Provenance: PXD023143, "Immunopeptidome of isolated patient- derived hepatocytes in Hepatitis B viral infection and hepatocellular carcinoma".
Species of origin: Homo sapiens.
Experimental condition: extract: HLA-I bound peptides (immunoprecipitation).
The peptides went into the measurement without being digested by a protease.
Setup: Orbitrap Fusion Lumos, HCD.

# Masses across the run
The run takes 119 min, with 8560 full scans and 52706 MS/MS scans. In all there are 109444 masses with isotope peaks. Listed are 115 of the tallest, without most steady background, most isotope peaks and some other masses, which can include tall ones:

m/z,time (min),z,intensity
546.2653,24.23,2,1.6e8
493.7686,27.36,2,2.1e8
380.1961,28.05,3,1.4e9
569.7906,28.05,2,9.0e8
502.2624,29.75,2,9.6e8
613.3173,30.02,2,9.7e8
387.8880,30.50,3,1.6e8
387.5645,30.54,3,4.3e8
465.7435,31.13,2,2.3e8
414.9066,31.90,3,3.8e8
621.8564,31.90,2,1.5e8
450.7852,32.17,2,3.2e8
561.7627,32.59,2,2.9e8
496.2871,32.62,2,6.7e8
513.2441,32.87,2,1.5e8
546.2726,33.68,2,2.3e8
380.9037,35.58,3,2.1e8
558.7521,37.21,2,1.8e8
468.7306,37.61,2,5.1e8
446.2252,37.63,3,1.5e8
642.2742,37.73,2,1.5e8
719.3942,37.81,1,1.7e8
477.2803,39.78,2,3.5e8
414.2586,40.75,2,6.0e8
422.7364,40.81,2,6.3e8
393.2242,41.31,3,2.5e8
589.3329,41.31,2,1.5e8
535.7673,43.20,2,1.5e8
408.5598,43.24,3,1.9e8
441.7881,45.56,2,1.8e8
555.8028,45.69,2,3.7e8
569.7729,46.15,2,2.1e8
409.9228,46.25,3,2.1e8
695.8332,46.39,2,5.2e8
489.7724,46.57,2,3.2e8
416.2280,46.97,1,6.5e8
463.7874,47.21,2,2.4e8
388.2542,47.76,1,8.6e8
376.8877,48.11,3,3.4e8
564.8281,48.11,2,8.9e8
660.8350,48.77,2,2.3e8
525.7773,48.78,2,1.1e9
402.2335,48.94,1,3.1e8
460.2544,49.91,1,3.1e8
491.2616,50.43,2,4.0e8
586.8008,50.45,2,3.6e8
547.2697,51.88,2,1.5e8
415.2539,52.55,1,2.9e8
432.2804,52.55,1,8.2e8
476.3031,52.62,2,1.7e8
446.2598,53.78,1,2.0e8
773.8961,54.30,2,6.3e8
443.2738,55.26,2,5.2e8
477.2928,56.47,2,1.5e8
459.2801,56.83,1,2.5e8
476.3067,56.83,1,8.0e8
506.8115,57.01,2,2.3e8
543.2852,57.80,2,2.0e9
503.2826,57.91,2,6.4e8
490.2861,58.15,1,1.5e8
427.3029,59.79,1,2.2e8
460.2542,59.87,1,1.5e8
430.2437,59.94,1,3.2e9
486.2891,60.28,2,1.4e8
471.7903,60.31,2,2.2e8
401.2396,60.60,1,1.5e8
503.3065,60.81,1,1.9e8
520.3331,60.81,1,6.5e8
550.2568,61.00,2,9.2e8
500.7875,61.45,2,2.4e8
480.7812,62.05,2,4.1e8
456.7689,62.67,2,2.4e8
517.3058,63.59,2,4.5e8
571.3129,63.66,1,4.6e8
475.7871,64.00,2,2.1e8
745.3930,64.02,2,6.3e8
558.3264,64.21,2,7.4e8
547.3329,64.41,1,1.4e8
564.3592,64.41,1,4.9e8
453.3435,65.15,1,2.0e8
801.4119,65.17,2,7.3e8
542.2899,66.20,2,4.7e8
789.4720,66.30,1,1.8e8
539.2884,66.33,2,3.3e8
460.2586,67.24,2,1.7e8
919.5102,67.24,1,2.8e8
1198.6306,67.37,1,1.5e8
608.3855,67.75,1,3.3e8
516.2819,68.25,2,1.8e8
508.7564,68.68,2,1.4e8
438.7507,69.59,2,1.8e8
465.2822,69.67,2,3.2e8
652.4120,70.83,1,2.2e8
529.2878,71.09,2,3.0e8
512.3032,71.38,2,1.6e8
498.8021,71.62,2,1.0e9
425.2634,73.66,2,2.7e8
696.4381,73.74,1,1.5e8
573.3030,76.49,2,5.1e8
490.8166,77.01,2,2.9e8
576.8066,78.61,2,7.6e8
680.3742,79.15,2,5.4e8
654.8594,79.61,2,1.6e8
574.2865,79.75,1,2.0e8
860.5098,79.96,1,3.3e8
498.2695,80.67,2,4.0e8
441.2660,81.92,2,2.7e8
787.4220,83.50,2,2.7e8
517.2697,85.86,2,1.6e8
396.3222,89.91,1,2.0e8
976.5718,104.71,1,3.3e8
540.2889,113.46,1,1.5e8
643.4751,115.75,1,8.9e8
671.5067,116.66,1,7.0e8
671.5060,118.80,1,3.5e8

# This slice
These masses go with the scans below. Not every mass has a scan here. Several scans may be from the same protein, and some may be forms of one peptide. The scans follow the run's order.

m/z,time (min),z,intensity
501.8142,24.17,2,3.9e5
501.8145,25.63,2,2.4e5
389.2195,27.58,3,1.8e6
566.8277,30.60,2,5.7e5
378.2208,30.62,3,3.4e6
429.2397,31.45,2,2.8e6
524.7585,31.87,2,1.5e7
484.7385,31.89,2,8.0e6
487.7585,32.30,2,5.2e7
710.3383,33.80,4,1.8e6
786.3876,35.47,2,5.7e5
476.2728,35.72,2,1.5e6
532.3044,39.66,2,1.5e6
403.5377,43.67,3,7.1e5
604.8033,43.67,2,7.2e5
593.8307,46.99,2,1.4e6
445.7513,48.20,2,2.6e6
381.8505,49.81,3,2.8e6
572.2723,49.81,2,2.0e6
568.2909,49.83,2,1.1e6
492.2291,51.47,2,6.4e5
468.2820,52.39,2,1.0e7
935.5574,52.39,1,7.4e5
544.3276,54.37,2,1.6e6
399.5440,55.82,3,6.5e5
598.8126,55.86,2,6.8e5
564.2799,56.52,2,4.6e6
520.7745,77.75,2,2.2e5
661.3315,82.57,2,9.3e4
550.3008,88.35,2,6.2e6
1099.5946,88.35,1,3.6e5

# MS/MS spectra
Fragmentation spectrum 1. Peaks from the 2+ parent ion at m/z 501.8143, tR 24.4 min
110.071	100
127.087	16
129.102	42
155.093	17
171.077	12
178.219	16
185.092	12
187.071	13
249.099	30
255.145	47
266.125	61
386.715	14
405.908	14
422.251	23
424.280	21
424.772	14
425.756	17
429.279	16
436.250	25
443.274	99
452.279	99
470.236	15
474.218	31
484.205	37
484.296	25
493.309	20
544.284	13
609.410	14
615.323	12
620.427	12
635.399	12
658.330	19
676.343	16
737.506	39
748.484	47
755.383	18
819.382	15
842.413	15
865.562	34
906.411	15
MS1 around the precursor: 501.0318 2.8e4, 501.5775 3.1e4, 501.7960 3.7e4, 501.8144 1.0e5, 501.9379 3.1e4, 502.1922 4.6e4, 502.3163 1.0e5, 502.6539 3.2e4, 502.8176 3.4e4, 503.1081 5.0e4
Putative peptide: HQKKILHV
Confidence: 0.99
From: Proteasome subunit alpha type-1 (PSMA1, P25786)
What each peak is: 110.071 immonium H | 249.099 b2-NH3 | 255.145 y2 | 266.125 b2 | 424.772 y7-NH3++ | 443.274 b7++ | 609.410 y5 | 635.399 b5 | 737.506 y6 | 748.484 b6 | 865.562 y7

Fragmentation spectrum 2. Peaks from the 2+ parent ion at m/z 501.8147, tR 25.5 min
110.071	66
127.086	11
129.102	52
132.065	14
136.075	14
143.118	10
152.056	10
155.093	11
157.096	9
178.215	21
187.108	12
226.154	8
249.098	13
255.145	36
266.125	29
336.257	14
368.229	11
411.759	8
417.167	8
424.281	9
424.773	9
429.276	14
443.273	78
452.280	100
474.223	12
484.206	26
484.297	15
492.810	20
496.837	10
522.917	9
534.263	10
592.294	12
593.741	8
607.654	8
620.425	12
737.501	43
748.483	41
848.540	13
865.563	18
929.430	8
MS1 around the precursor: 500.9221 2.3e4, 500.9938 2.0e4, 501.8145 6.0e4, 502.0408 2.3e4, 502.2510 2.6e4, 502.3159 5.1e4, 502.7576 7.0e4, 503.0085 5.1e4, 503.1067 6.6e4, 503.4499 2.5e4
Same precursor as scan 1. The peaks in common include that scan's b2, b6, b7++, y2, y6 and y7.
Putative peptide: HQKKILHV
Confidence: 0.98
From: Proteasome subunit alpha type-1 (PSMA1, P25786)
What each peak is: 110.071 immonium H | 249.098 b2-NH3 | 255.145 y2 | 266.125 b2 | 368.229 y3 | 424.773 y7-NH3++ | 443.273 b7++ | 492.810 prec-H2O++ | 737.501 y6 | 748.483 b6 | 848.540 y7-NH3 | 865.563 y7

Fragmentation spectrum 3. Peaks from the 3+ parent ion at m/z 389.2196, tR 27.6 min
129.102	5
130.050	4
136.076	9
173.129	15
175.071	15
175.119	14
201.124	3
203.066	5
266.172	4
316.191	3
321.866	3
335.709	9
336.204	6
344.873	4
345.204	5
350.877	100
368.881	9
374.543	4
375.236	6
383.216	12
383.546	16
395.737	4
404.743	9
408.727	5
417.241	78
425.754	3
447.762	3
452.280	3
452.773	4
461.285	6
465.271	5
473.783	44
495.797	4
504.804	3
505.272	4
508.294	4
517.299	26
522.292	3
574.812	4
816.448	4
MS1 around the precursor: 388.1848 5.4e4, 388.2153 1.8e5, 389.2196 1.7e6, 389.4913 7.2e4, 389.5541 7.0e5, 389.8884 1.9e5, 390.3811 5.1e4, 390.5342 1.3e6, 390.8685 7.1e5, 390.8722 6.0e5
Putative peptide: DSLYRRTVR
Confidence: 0.99
From: NHS-like protein 2 (NHSL2, Q5HYW2)
What each peak is: 136.076 immonium Y | 173.129 internal-SL-CO | 175.071 a2 | 175.119 y1 | 201.124 internal-SL | 203.066 b2 | 266.172 y4++ | 321.866 y7+++ | 335.709 y5-NH3++ | 350.877 y8+++ | 375.236 y3 | 383.216 prec-H2O+++ | 383.546 prec-NH3+++ | 417.241 y6-NH3++ | 425.754 y6++ | 473.783 y7-NH3++ | 517.299 y8-NH3++

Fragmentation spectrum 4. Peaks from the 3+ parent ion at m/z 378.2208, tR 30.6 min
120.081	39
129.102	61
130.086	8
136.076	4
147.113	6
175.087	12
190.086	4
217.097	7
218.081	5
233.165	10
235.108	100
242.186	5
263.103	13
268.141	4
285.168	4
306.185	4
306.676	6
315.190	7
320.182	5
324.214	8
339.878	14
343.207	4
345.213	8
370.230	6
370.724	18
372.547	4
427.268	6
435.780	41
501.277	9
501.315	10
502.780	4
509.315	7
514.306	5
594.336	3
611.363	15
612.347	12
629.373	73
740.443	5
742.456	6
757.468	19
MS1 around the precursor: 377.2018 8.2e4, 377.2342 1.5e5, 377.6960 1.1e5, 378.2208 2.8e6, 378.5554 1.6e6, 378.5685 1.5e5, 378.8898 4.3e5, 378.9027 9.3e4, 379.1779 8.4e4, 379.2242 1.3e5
Putative peptide: DFLKQRPTK
Confidence: 0.99
From: 2'-5'-oligoadenylate synthase 1 (OAS1, P00973)
What each peak is: 120.081 immonium F | 129.102 y1-H2O | 130.086 y1-NH3 | 147.113 y1 | 235.108 a2 | 242.186 internal-LK | 263.103 b2 | 285.168 internal-QR | 306.185 y5-H2O++ | 306.676 y5-NH3++ | 315.190 y5++ | 339.878 y8+++ | 345.213 y3 | 370.230 y6-H2O++ | 370.724 y6-NH3++ | 372.547 prec-NH3+++ | 427.268 y7-NH3++ | 435.780 y7++ | 501.315 y4 | 509.315 y8++ | 611.363 y5-H2O | 612.347 y5-NH3 | 629.373 y5 | 740.443 y6-NH3 | 757.468 y6

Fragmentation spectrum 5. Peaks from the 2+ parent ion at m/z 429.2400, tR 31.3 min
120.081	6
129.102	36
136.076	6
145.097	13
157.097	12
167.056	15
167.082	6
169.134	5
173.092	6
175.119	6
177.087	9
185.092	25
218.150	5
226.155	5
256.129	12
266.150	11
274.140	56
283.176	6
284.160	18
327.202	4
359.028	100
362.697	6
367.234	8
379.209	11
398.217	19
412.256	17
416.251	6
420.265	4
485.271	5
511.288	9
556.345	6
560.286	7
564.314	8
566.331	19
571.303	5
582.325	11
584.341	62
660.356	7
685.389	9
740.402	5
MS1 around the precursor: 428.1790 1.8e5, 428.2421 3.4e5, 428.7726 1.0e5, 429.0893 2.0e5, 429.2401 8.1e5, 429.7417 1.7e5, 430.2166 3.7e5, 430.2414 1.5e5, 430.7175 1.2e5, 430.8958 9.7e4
Putative peptide: TAKPSVPSA
Confidence: 0.99
From: Signal-induced proliferation-associated protein 1 (SIPA1, Q96FS4)
What each peak is: 145.097 a2 | 173.092 b2 | 177.087 y2 | 256.129 y3-H2O | 274.140 y3 | 283.176 b3-H2O | 284.160 b3-NH3 | 412.256 internal-KPSV | 485.271 b5 | 556.345 a6 | 566.331 b6-H2O | 584.341 b6 | 685.389 y7

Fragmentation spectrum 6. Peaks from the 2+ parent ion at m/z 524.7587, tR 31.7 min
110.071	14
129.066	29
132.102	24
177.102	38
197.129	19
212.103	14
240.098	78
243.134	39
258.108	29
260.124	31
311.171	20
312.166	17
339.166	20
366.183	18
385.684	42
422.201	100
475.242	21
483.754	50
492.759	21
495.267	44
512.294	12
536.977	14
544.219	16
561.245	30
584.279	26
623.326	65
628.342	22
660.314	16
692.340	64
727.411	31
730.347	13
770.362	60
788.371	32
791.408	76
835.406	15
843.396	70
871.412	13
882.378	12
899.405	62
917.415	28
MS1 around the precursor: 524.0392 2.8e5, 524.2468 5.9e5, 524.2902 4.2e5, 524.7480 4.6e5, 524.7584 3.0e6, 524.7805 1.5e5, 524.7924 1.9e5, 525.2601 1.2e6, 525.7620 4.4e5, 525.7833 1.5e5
Putative peptide: EQVRQM[+15.9949]EI
Confidence: 0.99
From: Guanylate-binding protein 5 (GBP5, Q96PP8)
What each peak is: 132.102 y1 | 240.098 b2-H2O | 243.134 y2-H2O | 258.108 b2 | 312.166 b5-H2O++ | 339.166 b3-H2O | 385.684 b6-H2O++ | 492.759 prec-CH4SO++ | 495.267 b4-H2O | 512.294 internal-QVRQ | 561.245 internal-RQM[+15.9949]E | 623.326 b5-H2O | 628.342 y5-CH4SO | 692.340 y5 | 727.411 y6-CH4SO | 770.362 b6-H2O | 788.371 b6 | 791.408 y6 | 899.405 b7-H2O | 917.415 b7

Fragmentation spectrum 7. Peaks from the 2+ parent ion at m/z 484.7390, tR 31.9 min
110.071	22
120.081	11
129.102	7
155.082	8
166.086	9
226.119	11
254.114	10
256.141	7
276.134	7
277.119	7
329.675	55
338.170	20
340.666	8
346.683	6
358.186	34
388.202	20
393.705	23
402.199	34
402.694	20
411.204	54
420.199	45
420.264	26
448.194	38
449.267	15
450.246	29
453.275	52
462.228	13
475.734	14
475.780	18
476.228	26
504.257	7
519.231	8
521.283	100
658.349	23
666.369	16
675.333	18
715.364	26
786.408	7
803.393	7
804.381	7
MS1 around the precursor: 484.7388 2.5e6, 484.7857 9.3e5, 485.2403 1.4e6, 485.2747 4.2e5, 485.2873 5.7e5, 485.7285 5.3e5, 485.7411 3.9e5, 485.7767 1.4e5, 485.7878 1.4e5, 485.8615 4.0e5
Putative peptide: [-17.0265]-QAAGHARQF
Confidence: 0.99
From: Signal-induced proliferation-associated protein 1 (SIPA1, Q96FS4)
What each peak is: 110.071 immonium H | 120.081 immonium F | 155.082 a2 | 166.086 y1 | 226.119 a3 | 254.114 b3 | 276.134 y2-H2O | 277.119 y2-NH3 | 329.675 y5++ | 338.170 b7++ | 358.186 y6++ | 393.705 y7++ | 402.199 b8++ | 420.199 a5 | 448.194 b5 | 450.246 y3 | 475.734 prec-H2O++ | 476.228 prec-NH3++ | 504.257 y4-NH3 | 519.231 b6 | 521.283 y4 | 658.349 y5 | 675.333 b7 | 715.364 y6 | 786.408 y7 | 803.393 b8

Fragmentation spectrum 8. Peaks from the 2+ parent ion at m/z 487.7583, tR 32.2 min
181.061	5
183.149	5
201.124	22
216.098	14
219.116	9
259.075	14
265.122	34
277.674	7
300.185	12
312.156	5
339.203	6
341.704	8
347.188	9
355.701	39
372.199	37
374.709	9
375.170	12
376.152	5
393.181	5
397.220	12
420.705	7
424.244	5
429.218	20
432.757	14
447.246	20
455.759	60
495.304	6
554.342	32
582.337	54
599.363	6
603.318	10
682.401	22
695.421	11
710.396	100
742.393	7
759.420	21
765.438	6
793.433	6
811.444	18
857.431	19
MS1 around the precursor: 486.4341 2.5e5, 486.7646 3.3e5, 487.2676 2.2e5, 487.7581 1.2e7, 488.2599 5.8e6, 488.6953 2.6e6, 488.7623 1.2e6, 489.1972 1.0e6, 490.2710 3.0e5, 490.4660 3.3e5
Putative peptide: SQRPIQM[+15.9949]V
Confidence: 0.99
From: EH domain-containing protein 3 (EHD3, Q9NZN3)
What each peak is: 201.124 y2-CH4SO | 216.098 b2 | 265.122 y2 | 339.203 internal-PIQ | 347.188 b6-NH3++ | 355.701 b6++ | 372.199 b3 | 375.170 y3-H2O | 376.152 y3-NH3 | 393.181 y3 | 420.705 b7-NH3++ | 429.218 b7++ | 455.759 prec-CH4SO++ | 495.304 internal-QRPI | 554.342 a5 | 582.337 b5 | 603.318 y5 | 682.401 a6 | 695.421 y6-CH4SO | 710.396 b6 | 742.393 y6-NH3 | 759.420 y6 | 793.433 b7-CH4SO | 857.431 b7

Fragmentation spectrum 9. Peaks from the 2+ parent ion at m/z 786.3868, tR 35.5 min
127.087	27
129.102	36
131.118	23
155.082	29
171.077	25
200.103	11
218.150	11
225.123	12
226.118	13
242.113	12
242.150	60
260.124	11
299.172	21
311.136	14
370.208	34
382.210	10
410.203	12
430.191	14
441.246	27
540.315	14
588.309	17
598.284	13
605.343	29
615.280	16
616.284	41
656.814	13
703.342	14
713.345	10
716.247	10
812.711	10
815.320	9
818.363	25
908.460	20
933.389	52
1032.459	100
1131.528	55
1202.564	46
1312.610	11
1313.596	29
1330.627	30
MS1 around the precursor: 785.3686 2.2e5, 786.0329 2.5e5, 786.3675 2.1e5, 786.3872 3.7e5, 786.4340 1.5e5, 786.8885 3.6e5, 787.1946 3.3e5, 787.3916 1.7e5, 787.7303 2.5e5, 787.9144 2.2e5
Putative peptide: LQQAVVDDDANNAKA
Confidence: 0.99
From: CD81 antigen (CD81, P60033)
What each peak is: 200.103 internal-QA | 218.150 y2 | 225.123 b2-NH3 | 242.150 b2 | 299.172 internal-QAV | 370.208 b3 | 441.246 b4 | 540.315 b5 | 588.309 y6 | 656.814 y13-H2O++ | 703.342 y7 | 818.363 y8 | 933.389 y9 | 1032.459 y10 | 1131.528 y11 | 1202.564 y12 | 1312.610 y13-H2O | 1313.596 y13-NH3 | 1330.627 y13

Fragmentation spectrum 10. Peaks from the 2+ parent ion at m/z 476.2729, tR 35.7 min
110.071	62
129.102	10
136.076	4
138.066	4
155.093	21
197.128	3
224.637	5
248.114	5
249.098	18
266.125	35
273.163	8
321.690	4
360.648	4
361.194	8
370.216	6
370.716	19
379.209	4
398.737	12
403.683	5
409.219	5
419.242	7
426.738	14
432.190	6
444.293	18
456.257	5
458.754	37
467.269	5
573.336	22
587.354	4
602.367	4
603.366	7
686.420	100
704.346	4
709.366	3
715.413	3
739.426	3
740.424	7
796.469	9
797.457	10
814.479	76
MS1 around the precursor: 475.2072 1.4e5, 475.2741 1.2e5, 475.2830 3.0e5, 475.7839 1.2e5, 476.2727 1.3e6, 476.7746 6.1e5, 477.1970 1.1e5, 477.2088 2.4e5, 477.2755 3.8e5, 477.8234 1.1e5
Putative peptide: HQLEGRLV
Confidence: 0.99
From: TNF receptor-associated factor 6 (TRAF6, Q9Y4K3)
What each peak is: 110.071 immonium H | 248.114 b2-H2O | 249.098 b2-NH3 | 266.125 b2 | 361.194 b6++ | 379.209 b3 | 398.737 y7-H2O++ | 409.219 b7-NH3++ | 444.293 y4 | 456.257 internal-LEGR | 467.269 prec-H2O++ | 573.336 y5 | 686.420 y6 | 704.346 b6-NH3 | 796.469 y7-H2O | 797.457 y7-NH3 | 814.479 y7

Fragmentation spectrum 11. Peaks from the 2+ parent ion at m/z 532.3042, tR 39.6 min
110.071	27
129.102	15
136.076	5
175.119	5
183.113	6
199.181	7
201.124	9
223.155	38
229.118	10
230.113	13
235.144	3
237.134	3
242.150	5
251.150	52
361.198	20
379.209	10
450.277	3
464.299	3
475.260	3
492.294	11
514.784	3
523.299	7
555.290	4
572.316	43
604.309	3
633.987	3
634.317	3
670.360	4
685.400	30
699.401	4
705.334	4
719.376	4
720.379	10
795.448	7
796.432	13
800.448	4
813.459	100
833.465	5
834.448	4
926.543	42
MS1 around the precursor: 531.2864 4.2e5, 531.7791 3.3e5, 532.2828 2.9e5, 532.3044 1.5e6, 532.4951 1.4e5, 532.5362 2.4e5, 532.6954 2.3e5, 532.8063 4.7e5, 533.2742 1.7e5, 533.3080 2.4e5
Putative peptide: HLQLPTAQR
Confidence: 0.99
From: TNF receptor-associated factor 6 (TRAF6, Q9Y4K3)
What each peak is: 110.071 immonium H | 175.119 y1 | 223.155 a2 | 242.150 internal-LQ | 251.150 b2 | 361.198 b3-H2O | 379.209 b3 | 464.299 a4 | 475.260 y4 | 492.294 b4 | 523.299 prec-H2O++ | 555.290 y5-NH3 | 572.316 y5 | 685.400 y6 | 795.448 y7-H2O | 796.432 y7-NH3 | 813.459 y7 | 926.543 y8

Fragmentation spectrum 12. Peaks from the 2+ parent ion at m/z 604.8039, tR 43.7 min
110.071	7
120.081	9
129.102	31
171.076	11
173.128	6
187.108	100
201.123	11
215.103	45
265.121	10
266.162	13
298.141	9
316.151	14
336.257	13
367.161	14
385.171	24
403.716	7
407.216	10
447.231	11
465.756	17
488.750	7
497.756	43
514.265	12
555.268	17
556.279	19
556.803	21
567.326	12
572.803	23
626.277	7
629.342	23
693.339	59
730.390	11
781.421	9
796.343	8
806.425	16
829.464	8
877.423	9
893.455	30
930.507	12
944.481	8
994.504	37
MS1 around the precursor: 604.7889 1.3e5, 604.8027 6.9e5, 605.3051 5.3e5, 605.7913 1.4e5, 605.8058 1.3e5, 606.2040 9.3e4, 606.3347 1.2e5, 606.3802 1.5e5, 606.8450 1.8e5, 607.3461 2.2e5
Putative peptide: DVTSIHKYM[+15.9949]V
Confidence: 0.99
From: Myogenesis-regulating glycosidase (MYORG, Q6NSJ0)
What each peak is: 110.071 immonium H | 187.108 a2 | 201.123 y2-CH4SO | 215.103 b2 | 265.121 y2 | 266.162 internal-HK | 298.141 b3-H2O | 316.151 b3 | 385.171 b4-H2O | 403.716 y6++ | 447.231 y7++ | 465.756 y8-CH4SO++ | 488.750 y8-H2O++ | 497.756 y8++ | 556.279 y4 | 572.803 prec-CH4SO++ | 629.342 y5-CH4SO | 693.339 y5 | 781.421 b7 | 806.425 y6 | 893.455 y7 | 930.507 y8-CH4SO | 944.481 b8 | 994.504 y8

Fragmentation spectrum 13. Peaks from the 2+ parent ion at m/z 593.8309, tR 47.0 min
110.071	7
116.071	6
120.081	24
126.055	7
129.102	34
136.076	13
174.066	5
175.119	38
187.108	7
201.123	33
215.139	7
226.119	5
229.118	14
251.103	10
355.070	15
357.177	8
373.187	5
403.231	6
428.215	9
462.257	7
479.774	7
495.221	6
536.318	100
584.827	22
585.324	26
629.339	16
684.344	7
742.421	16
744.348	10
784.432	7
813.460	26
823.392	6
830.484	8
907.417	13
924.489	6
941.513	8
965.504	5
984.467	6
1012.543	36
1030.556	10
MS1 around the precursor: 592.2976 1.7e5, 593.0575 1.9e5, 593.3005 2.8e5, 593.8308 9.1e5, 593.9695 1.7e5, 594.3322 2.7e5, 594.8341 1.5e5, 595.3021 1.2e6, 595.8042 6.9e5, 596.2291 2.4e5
Putative peptide: DLQALSRVER
Confidence: 0.99
From: Sarcoplasmic/endoplasmic reticulum calcium ATPase 3 (ATP2A3, Q93084)
What each peak is: 175.119 y1 | 201.123 a2 | 229.118 b2 | 357.177 b3 | 403.231 y3 | 428.215 b4 | 479.774 y8++ | 536.318 y9++ | 584.827 prec-H2O++ | 585.324 prec-H2O++ iso1 | 629.339 y5-NH3 | 742.421 y6-NH3 | 784.432 b7 | 813.460 y7-NH3 | 830.484 y7 | 941.513 y8-NH3 | 1012.543 b9

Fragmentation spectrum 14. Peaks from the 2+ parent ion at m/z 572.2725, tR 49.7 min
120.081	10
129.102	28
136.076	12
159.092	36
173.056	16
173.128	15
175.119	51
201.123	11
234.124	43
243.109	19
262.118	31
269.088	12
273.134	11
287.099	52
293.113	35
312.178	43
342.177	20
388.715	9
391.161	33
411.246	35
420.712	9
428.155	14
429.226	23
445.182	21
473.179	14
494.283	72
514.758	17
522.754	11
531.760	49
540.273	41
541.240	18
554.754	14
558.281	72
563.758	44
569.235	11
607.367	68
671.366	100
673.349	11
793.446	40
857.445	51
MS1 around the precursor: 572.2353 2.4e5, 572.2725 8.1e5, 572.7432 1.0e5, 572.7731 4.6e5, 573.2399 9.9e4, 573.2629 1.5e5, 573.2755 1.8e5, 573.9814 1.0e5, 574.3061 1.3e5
Putative peptide: DGNWLM[+15.9949]VHR
Confidence: 0.99
From: Copine-3 (CPNE3, O75131)
What each peak is: 159.092 immonium W | 173.056 b2 | 175.119 y1 | 269.088 b3-H2O | 287.099 b3 | 312.178 y2 | 411.246 y3 | 420.712 y6-NH3++ | 429.226 y6++ | 445.182 a4 | 473.179 b4 | 494.283 y4-CH4SO | 514.758 y8++ | 540.273 y4-H2O | 558.281 y4 | 563.758 prec-NH3++ | 569.235 b5-NH3 | 607.367 y5-CH4SO | 671.366 y5 | 793.446 y6-CH4SO | 857.445 y6

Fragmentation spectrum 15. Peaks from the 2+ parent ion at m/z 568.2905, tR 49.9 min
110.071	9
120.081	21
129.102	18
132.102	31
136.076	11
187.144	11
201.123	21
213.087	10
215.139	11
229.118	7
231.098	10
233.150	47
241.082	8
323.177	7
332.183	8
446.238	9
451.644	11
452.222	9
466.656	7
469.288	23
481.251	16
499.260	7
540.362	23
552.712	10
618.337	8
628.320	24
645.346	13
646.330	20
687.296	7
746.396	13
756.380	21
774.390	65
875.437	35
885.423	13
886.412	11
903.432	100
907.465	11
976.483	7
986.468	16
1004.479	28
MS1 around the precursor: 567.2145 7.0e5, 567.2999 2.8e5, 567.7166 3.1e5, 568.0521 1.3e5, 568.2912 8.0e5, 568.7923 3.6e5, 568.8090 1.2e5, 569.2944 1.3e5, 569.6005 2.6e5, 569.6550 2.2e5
Putative peptide: EVRNFQETI
Confidence: 0.99
From: TNF receptor-associated factor 6 (TRAF6, Q9Y4K3)
What each peak is: 120.081 immonium F | 132.102 y1 | 201.123 a2 | 213.087 internal-ET-H2O | 215.139 y2-H2O | 229.118 b2 | 231.098 internal-ET | 233.150 y2 | 452.222 b7++ | 481.251 b4-H2O | 499.260 b4 | 618.337 a5 | 628.320 b5-H2O | 646.330 b5 | 746.396 a6 | 756.380 b6-H2O | 774.390 b6 | 875.437 a7 | 885.423 b7-H2O | 886.412 b7-NH3 | 903.432 b7 | 907.465 y7 | 976.483 a8 | 986.468 b8-H2O | 1004.479 b8

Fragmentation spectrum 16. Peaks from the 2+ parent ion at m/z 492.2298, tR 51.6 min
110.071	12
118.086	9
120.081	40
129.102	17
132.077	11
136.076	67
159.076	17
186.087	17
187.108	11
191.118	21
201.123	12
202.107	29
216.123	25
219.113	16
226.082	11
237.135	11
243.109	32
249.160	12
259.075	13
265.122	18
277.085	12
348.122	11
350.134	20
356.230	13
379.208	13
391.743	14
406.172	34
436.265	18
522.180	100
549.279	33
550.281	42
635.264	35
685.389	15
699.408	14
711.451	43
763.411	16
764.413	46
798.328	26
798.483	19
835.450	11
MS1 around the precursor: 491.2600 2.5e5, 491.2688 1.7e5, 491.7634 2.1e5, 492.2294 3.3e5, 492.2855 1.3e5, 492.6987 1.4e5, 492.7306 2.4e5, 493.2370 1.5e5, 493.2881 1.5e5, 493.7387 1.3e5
Putative peptide: NQYIAEM[+15.9949]V
Confidence: 0.70
From: V-type proton ATPase subunit F (ATP6V1F, Q16864), if the peptide is right
What each peak is: 118.086 y1 | 136.076 immonium Y | 201.123 y2-CH4SO | 226.082 b2-NH3 | 243.109 b2 | 265.122 y2 | 406.172 b3

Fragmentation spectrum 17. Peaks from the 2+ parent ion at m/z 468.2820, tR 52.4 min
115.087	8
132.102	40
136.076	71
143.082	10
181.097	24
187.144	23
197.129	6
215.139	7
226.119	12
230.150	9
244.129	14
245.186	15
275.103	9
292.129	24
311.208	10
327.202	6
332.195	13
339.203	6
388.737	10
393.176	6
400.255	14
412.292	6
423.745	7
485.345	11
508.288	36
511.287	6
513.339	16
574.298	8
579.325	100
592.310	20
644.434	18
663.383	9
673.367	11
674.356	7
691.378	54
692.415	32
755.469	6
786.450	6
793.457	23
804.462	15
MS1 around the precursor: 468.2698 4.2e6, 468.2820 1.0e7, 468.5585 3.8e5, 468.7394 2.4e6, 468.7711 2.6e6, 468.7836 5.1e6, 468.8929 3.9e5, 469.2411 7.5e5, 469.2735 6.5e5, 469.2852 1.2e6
Putative peptide: YQTKAVII
Confidence: 0.99
From: Protein lifeguard 3 (TMBIM1, Q969X1)
What each peak is: 132.102 y1 | 136.076 immonium Y | 230.150 internal-TK | 245.186 y2 | 275.103 b2-NH3 | 292.129 b2 | 393.176 b3 | 400.255 internal-TKAV | 412.292 internal-KAVI | 574.298 b5-H2O | 592.310 b5 | 644.434 y6 | 663.383 a6 | 673.367 b6-H2O | 674.356 b6-NH3 | 691.378 b6 | 755.469 y7-NH3 | 786.450 b7-H2O | 804.462 b7

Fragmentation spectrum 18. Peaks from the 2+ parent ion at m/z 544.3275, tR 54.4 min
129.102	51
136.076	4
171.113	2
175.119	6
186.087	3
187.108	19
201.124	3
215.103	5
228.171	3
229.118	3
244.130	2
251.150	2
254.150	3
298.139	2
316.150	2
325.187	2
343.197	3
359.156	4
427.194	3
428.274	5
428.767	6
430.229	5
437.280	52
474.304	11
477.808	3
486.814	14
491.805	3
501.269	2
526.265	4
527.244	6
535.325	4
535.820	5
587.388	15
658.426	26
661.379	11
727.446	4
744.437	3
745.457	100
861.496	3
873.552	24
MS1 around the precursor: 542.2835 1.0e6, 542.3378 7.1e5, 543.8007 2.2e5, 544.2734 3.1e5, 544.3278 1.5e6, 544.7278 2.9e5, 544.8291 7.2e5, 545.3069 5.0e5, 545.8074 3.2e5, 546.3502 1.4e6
Putative peptide: DVKSALSIVR
Confidence: 0.99
From: Dual specificity protein phosphatase 3 (DUSP3, P51452)
What each peak is: 175.119 y1 | 187.108 a2 | 201.124 internal-LS | 215.103 b2 | 228.171 internal-VK | 325.187 b3-H2O | 343.197 b3 | 428.274 y8-H2O++ | 428.767 y8-NH3++ | 430.229 b4 | 437.280 y8++ | 474.304 y4 | 477.808 y9-H2O++ | 486.814 y9++ | 501.269 b5 | 535.325 prec-H2O++ | 535.820 prec-NH3++ | 587.388 y5 | 658.426 y6 | 727.446 y7-H2O | 745.457 y7 | 873.552 y8

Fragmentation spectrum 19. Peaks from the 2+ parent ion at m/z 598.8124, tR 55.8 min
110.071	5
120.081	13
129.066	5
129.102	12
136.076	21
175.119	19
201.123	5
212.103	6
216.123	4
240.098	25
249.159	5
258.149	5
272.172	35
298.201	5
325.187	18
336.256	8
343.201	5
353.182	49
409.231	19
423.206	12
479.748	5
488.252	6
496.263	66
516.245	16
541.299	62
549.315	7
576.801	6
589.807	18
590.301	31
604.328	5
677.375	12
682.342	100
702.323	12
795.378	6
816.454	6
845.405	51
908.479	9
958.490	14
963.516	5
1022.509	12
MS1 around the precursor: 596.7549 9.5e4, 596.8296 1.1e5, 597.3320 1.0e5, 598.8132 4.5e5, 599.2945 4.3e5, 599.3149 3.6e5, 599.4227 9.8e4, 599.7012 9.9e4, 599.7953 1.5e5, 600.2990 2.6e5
Putative peptide: DTFRQFLNR
Confidence: 0.99
From: V-type proton ATPase subunit F (ATP6V1F, Q16864)
What each peak is: 120.081 immonium F | 175.119 y1 | 541.299 y8++ | 549.315 y4 | 589.807 prec-H2O++ | 590.301 prec-NH3++ | 677.375 y5 | 795.378 b6 | 816.454 y6-NH3 | 963.516 y7-NH3 | 1022.509 b8

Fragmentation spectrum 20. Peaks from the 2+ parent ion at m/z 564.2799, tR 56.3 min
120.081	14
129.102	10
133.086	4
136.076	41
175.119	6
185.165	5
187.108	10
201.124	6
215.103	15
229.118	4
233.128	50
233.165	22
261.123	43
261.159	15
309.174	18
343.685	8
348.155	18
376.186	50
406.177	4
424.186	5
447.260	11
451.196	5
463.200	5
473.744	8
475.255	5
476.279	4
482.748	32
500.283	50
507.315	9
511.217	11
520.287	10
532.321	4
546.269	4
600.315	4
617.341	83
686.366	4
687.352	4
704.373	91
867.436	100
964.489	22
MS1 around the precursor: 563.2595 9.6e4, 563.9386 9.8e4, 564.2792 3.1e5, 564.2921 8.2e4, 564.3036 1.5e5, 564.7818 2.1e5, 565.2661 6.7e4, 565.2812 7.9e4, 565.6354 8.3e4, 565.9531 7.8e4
Putative peptide: YPYSPPTFR
Confidence: 0.99
From: Ubiquitin-conjugating enzyme E2 R2 (UBE2R2, Q712K3)
What each peak is: 120.081 immonium F | 136.076 immonium Y | 175.119 y1 | 233.128 a2 | 261.123 b2 | 309.174 y5++ | 343.685 y6-H2O++ | 348.155 internal-PYS | 406.177 b3-H2O | 424.186 b3 | 473.744 y8-H2O++ | 482.748 y8++ | 511.217 b4 | 520.287 y4 | 600.315 y5-NH3 | 617.341 y5 | 686.366 y6-H2O | 687.352 y6-NH3 | 704.373 y6 | 867.436 y7 | 964.489 y8

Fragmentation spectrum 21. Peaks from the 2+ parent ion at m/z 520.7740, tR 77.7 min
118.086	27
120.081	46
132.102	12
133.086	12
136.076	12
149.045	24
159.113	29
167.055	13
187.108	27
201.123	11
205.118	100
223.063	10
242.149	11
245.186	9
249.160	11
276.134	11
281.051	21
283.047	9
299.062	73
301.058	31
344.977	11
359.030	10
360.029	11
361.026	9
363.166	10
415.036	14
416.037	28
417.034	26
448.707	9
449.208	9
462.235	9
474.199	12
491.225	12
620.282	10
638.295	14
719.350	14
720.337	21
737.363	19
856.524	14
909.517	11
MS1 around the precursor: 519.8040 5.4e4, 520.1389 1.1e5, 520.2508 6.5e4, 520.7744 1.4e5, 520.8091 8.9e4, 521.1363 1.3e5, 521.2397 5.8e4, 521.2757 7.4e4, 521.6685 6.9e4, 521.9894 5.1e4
Putative peptide: FQNTFVVSV
Confidence: 0.98
From: Basic helix-loop-helix domain-containing protein USF3 (USF3, Q68DE3)
What each peak is: 118.086 y1 | 120.081 immonium F | 187.108 y2-H2O | 205.118 y2 | 276.134 b2 | 363.166 internal-NTF | 462.235 internal-NTFV | 474.199 b4-NH3 | 491.225 b4 | 620.282 b5-H2O | 638.295 b5 | 719.350 b6-H2O | 720.337 b6-NH3 | 737.363 b6

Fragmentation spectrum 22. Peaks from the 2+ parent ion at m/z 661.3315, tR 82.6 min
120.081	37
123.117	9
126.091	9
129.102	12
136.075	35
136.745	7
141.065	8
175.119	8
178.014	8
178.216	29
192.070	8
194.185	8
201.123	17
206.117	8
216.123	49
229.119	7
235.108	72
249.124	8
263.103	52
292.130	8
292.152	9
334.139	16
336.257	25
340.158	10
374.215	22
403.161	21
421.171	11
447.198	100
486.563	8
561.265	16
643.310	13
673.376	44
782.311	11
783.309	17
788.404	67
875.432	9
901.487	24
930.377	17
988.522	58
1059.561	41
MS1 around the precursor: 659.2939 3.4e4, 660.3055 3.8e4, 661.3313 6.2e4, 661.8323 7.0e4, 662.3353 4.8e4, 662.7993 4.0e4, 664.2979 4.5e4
Putative peptide: DFASIDWLAQR
Confidence: 0.99
From: Lanosterol synthase (LSS, P48449)
What each peak is: 120.081 immonium F | 175.119 y1 | 201.123 internal-SI | 229.119 internal-ID | 235.108 a2 | 263.103 b2 | 334.139 b3 | 374.215 y3 | 403.161 b4-H2O | 421.171 b4 | 673.376 y5 | 788.404 y6 | 901.487 y7 | 988.522 y8 | 1059.561 y9

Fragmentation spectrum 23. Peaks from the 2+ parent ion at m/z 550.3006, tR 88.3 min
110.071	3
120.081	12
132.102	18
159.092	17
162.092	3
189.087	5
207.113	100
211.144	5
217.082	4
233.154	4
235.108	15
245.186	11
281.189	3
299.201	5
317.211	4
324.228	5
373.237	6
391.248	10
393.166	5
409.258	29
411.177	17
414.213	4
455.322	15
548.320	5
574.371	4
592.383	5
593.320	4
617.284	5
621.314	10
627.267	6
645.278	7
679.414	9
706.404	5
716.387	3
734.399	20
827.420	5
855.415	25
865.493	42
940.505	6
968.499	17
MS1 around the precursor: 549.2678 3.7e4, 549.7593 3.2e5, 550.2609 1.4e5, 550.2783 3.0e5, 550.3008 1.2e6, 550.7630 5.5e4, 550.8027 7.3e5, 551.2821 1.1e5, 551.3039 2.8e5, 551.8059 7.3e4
Putative peptide: SFWSHPLLI
Confidence: 0.99
From: EH domain-containing protein 3 (EHD3, Q9NZN3) (or a close relative)
What each peak is: 110.071 immonium H | 120.081 immonium F | 132.102 y1 | 159.092 immonium W | 207.113 a2 | 211.144 internal-PL | 235.108 b2 | 245.186 y2 | 324.228 internal-PLL | 393.166 internal-WSH-H2O | 411.177 internal-WSH | 455.322 y4 | 592.383 y5 | 617.284 a5 | 627.267 b5-H2O | 645.278 b5 | 679.414 y6 | 827.420 a7 | 855.415 b7 | 865.493 y7 | 940.505 a8 | 968.499 b8

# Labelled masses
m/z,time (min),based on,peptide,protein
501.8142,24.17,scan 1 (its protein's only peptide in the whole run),HQKKILHV,PSMA1 (rests on one peptide)
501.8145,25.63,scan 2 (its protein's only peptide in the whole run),HQKKILHV,PSMA1 (rests on one peptide)
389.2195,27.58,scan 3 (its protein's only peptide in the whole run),DSLYRRTVR,NHSL2 (rests on one peptide)
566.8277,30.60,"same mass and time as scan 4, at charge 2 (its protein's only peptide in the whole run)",DFLKQRPTK,OAS1 (rests on one peptide)
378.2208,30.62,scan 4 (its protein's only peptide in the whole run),DFLKQRPTK,OAS1 (rests on one peptide)
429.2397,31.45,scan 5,TAKPSVPSA,SIPA1
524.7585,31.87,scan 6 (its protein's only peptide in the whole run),EQVRQM[+15.9949]EI,GBP5 (rests on one peptide)
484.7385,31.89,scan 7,[-17.0265]-QAAGHARQF,SIPA1
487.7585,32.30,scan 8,SQRPIQM[+15.9949]V,EHD3
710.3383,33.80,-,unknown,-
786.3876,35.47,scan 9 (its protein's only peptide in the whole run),LQQAVVDDDANNAKA,CD81 (rests on one peptide)
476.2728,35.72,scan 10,HQLEGRLV,TRAF6
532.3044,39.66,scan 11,HLQLPTAQR,TRAF6
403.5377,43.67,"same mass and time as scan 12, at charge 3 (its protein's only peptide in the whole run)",DVTSIHKYM[+15.9949]V,MYORG (rests on one peptide)
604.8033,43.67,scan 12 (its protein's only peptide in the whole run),DVTSIHKYM[+15.9949]V,MYORG (rests on one peptide)
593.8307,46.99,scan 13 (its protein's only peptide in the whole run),DLQALSRVER,ATP2A3 (rests on one peptide)
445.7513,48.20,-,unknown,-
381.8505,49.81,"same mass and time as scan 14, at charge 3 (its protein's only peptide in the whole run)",DGNWLM[+15.9949]VHR,CPNE3 (rests on one peptide)
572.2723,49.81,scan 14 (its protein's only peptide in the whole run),DGNWLM[+15.9949]VHR,CPNE3 (rests on one peptide)
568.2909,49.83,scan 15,EVRNFQETI,TRAF6
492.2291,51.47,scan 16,NQYIAEM[+15.9949]V (uncertain),"ATP6V1F, if the peptide is right"
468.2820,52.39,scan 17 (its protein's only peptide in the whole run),YQTKAVII,TMBIM1 (rests on one peptide)
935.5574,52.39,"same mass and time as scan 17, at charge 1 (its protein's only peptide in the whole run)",YQTKAVII,TMBIM1 (rests on one peptide)
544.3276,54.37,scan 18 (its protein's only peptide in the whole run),DVKSALSIVR,DUSP3 (rests on one peptide)
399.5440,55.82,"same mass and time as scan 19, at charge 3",DTFRQFLNR,ATP6V1F
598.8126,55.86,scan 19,DTFRQFLNR,ATP6V1F
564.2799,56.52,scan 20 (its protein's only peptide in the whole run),YPYSPPTFR,UBE2R2 (rests on one peptide)
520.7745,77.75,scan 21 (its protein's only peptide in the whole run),FQNTFVVSV,USF3 (rests on one peptide)
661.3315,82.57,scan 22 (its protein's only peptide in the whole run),DFASIDWLAQR,LSS (rests on one peptide)
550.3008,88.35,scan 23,SFWSHPLLI,EHD3 (or a close relative)
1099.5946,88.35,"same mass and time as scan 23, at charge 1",SFWSHPLLI,EHD3 (or a close relative)

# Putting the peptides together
- Scans 5 and 7: 2 peptides of Signal-induced proliferation-associated protein 1 (SIPA1, Q96FS4). These scans cover residues 516-524 and 863-871 of its 1042 residues.
- Scans 8 and 23: 2 peptides of EH domain-containing protein 3 (EHD3, Q9NZN3). These scans cover residues 256-264 and 402-409 of its 535 residues. 1 of the peptides could also come from a close relative.
- Scans 10, 11 and 15: 3 peptides of TNF receptor-associated factor 6 (TRAF6, Q9Y4K3). These scans cover residues 291-307 and 394-402 of its 522 residues.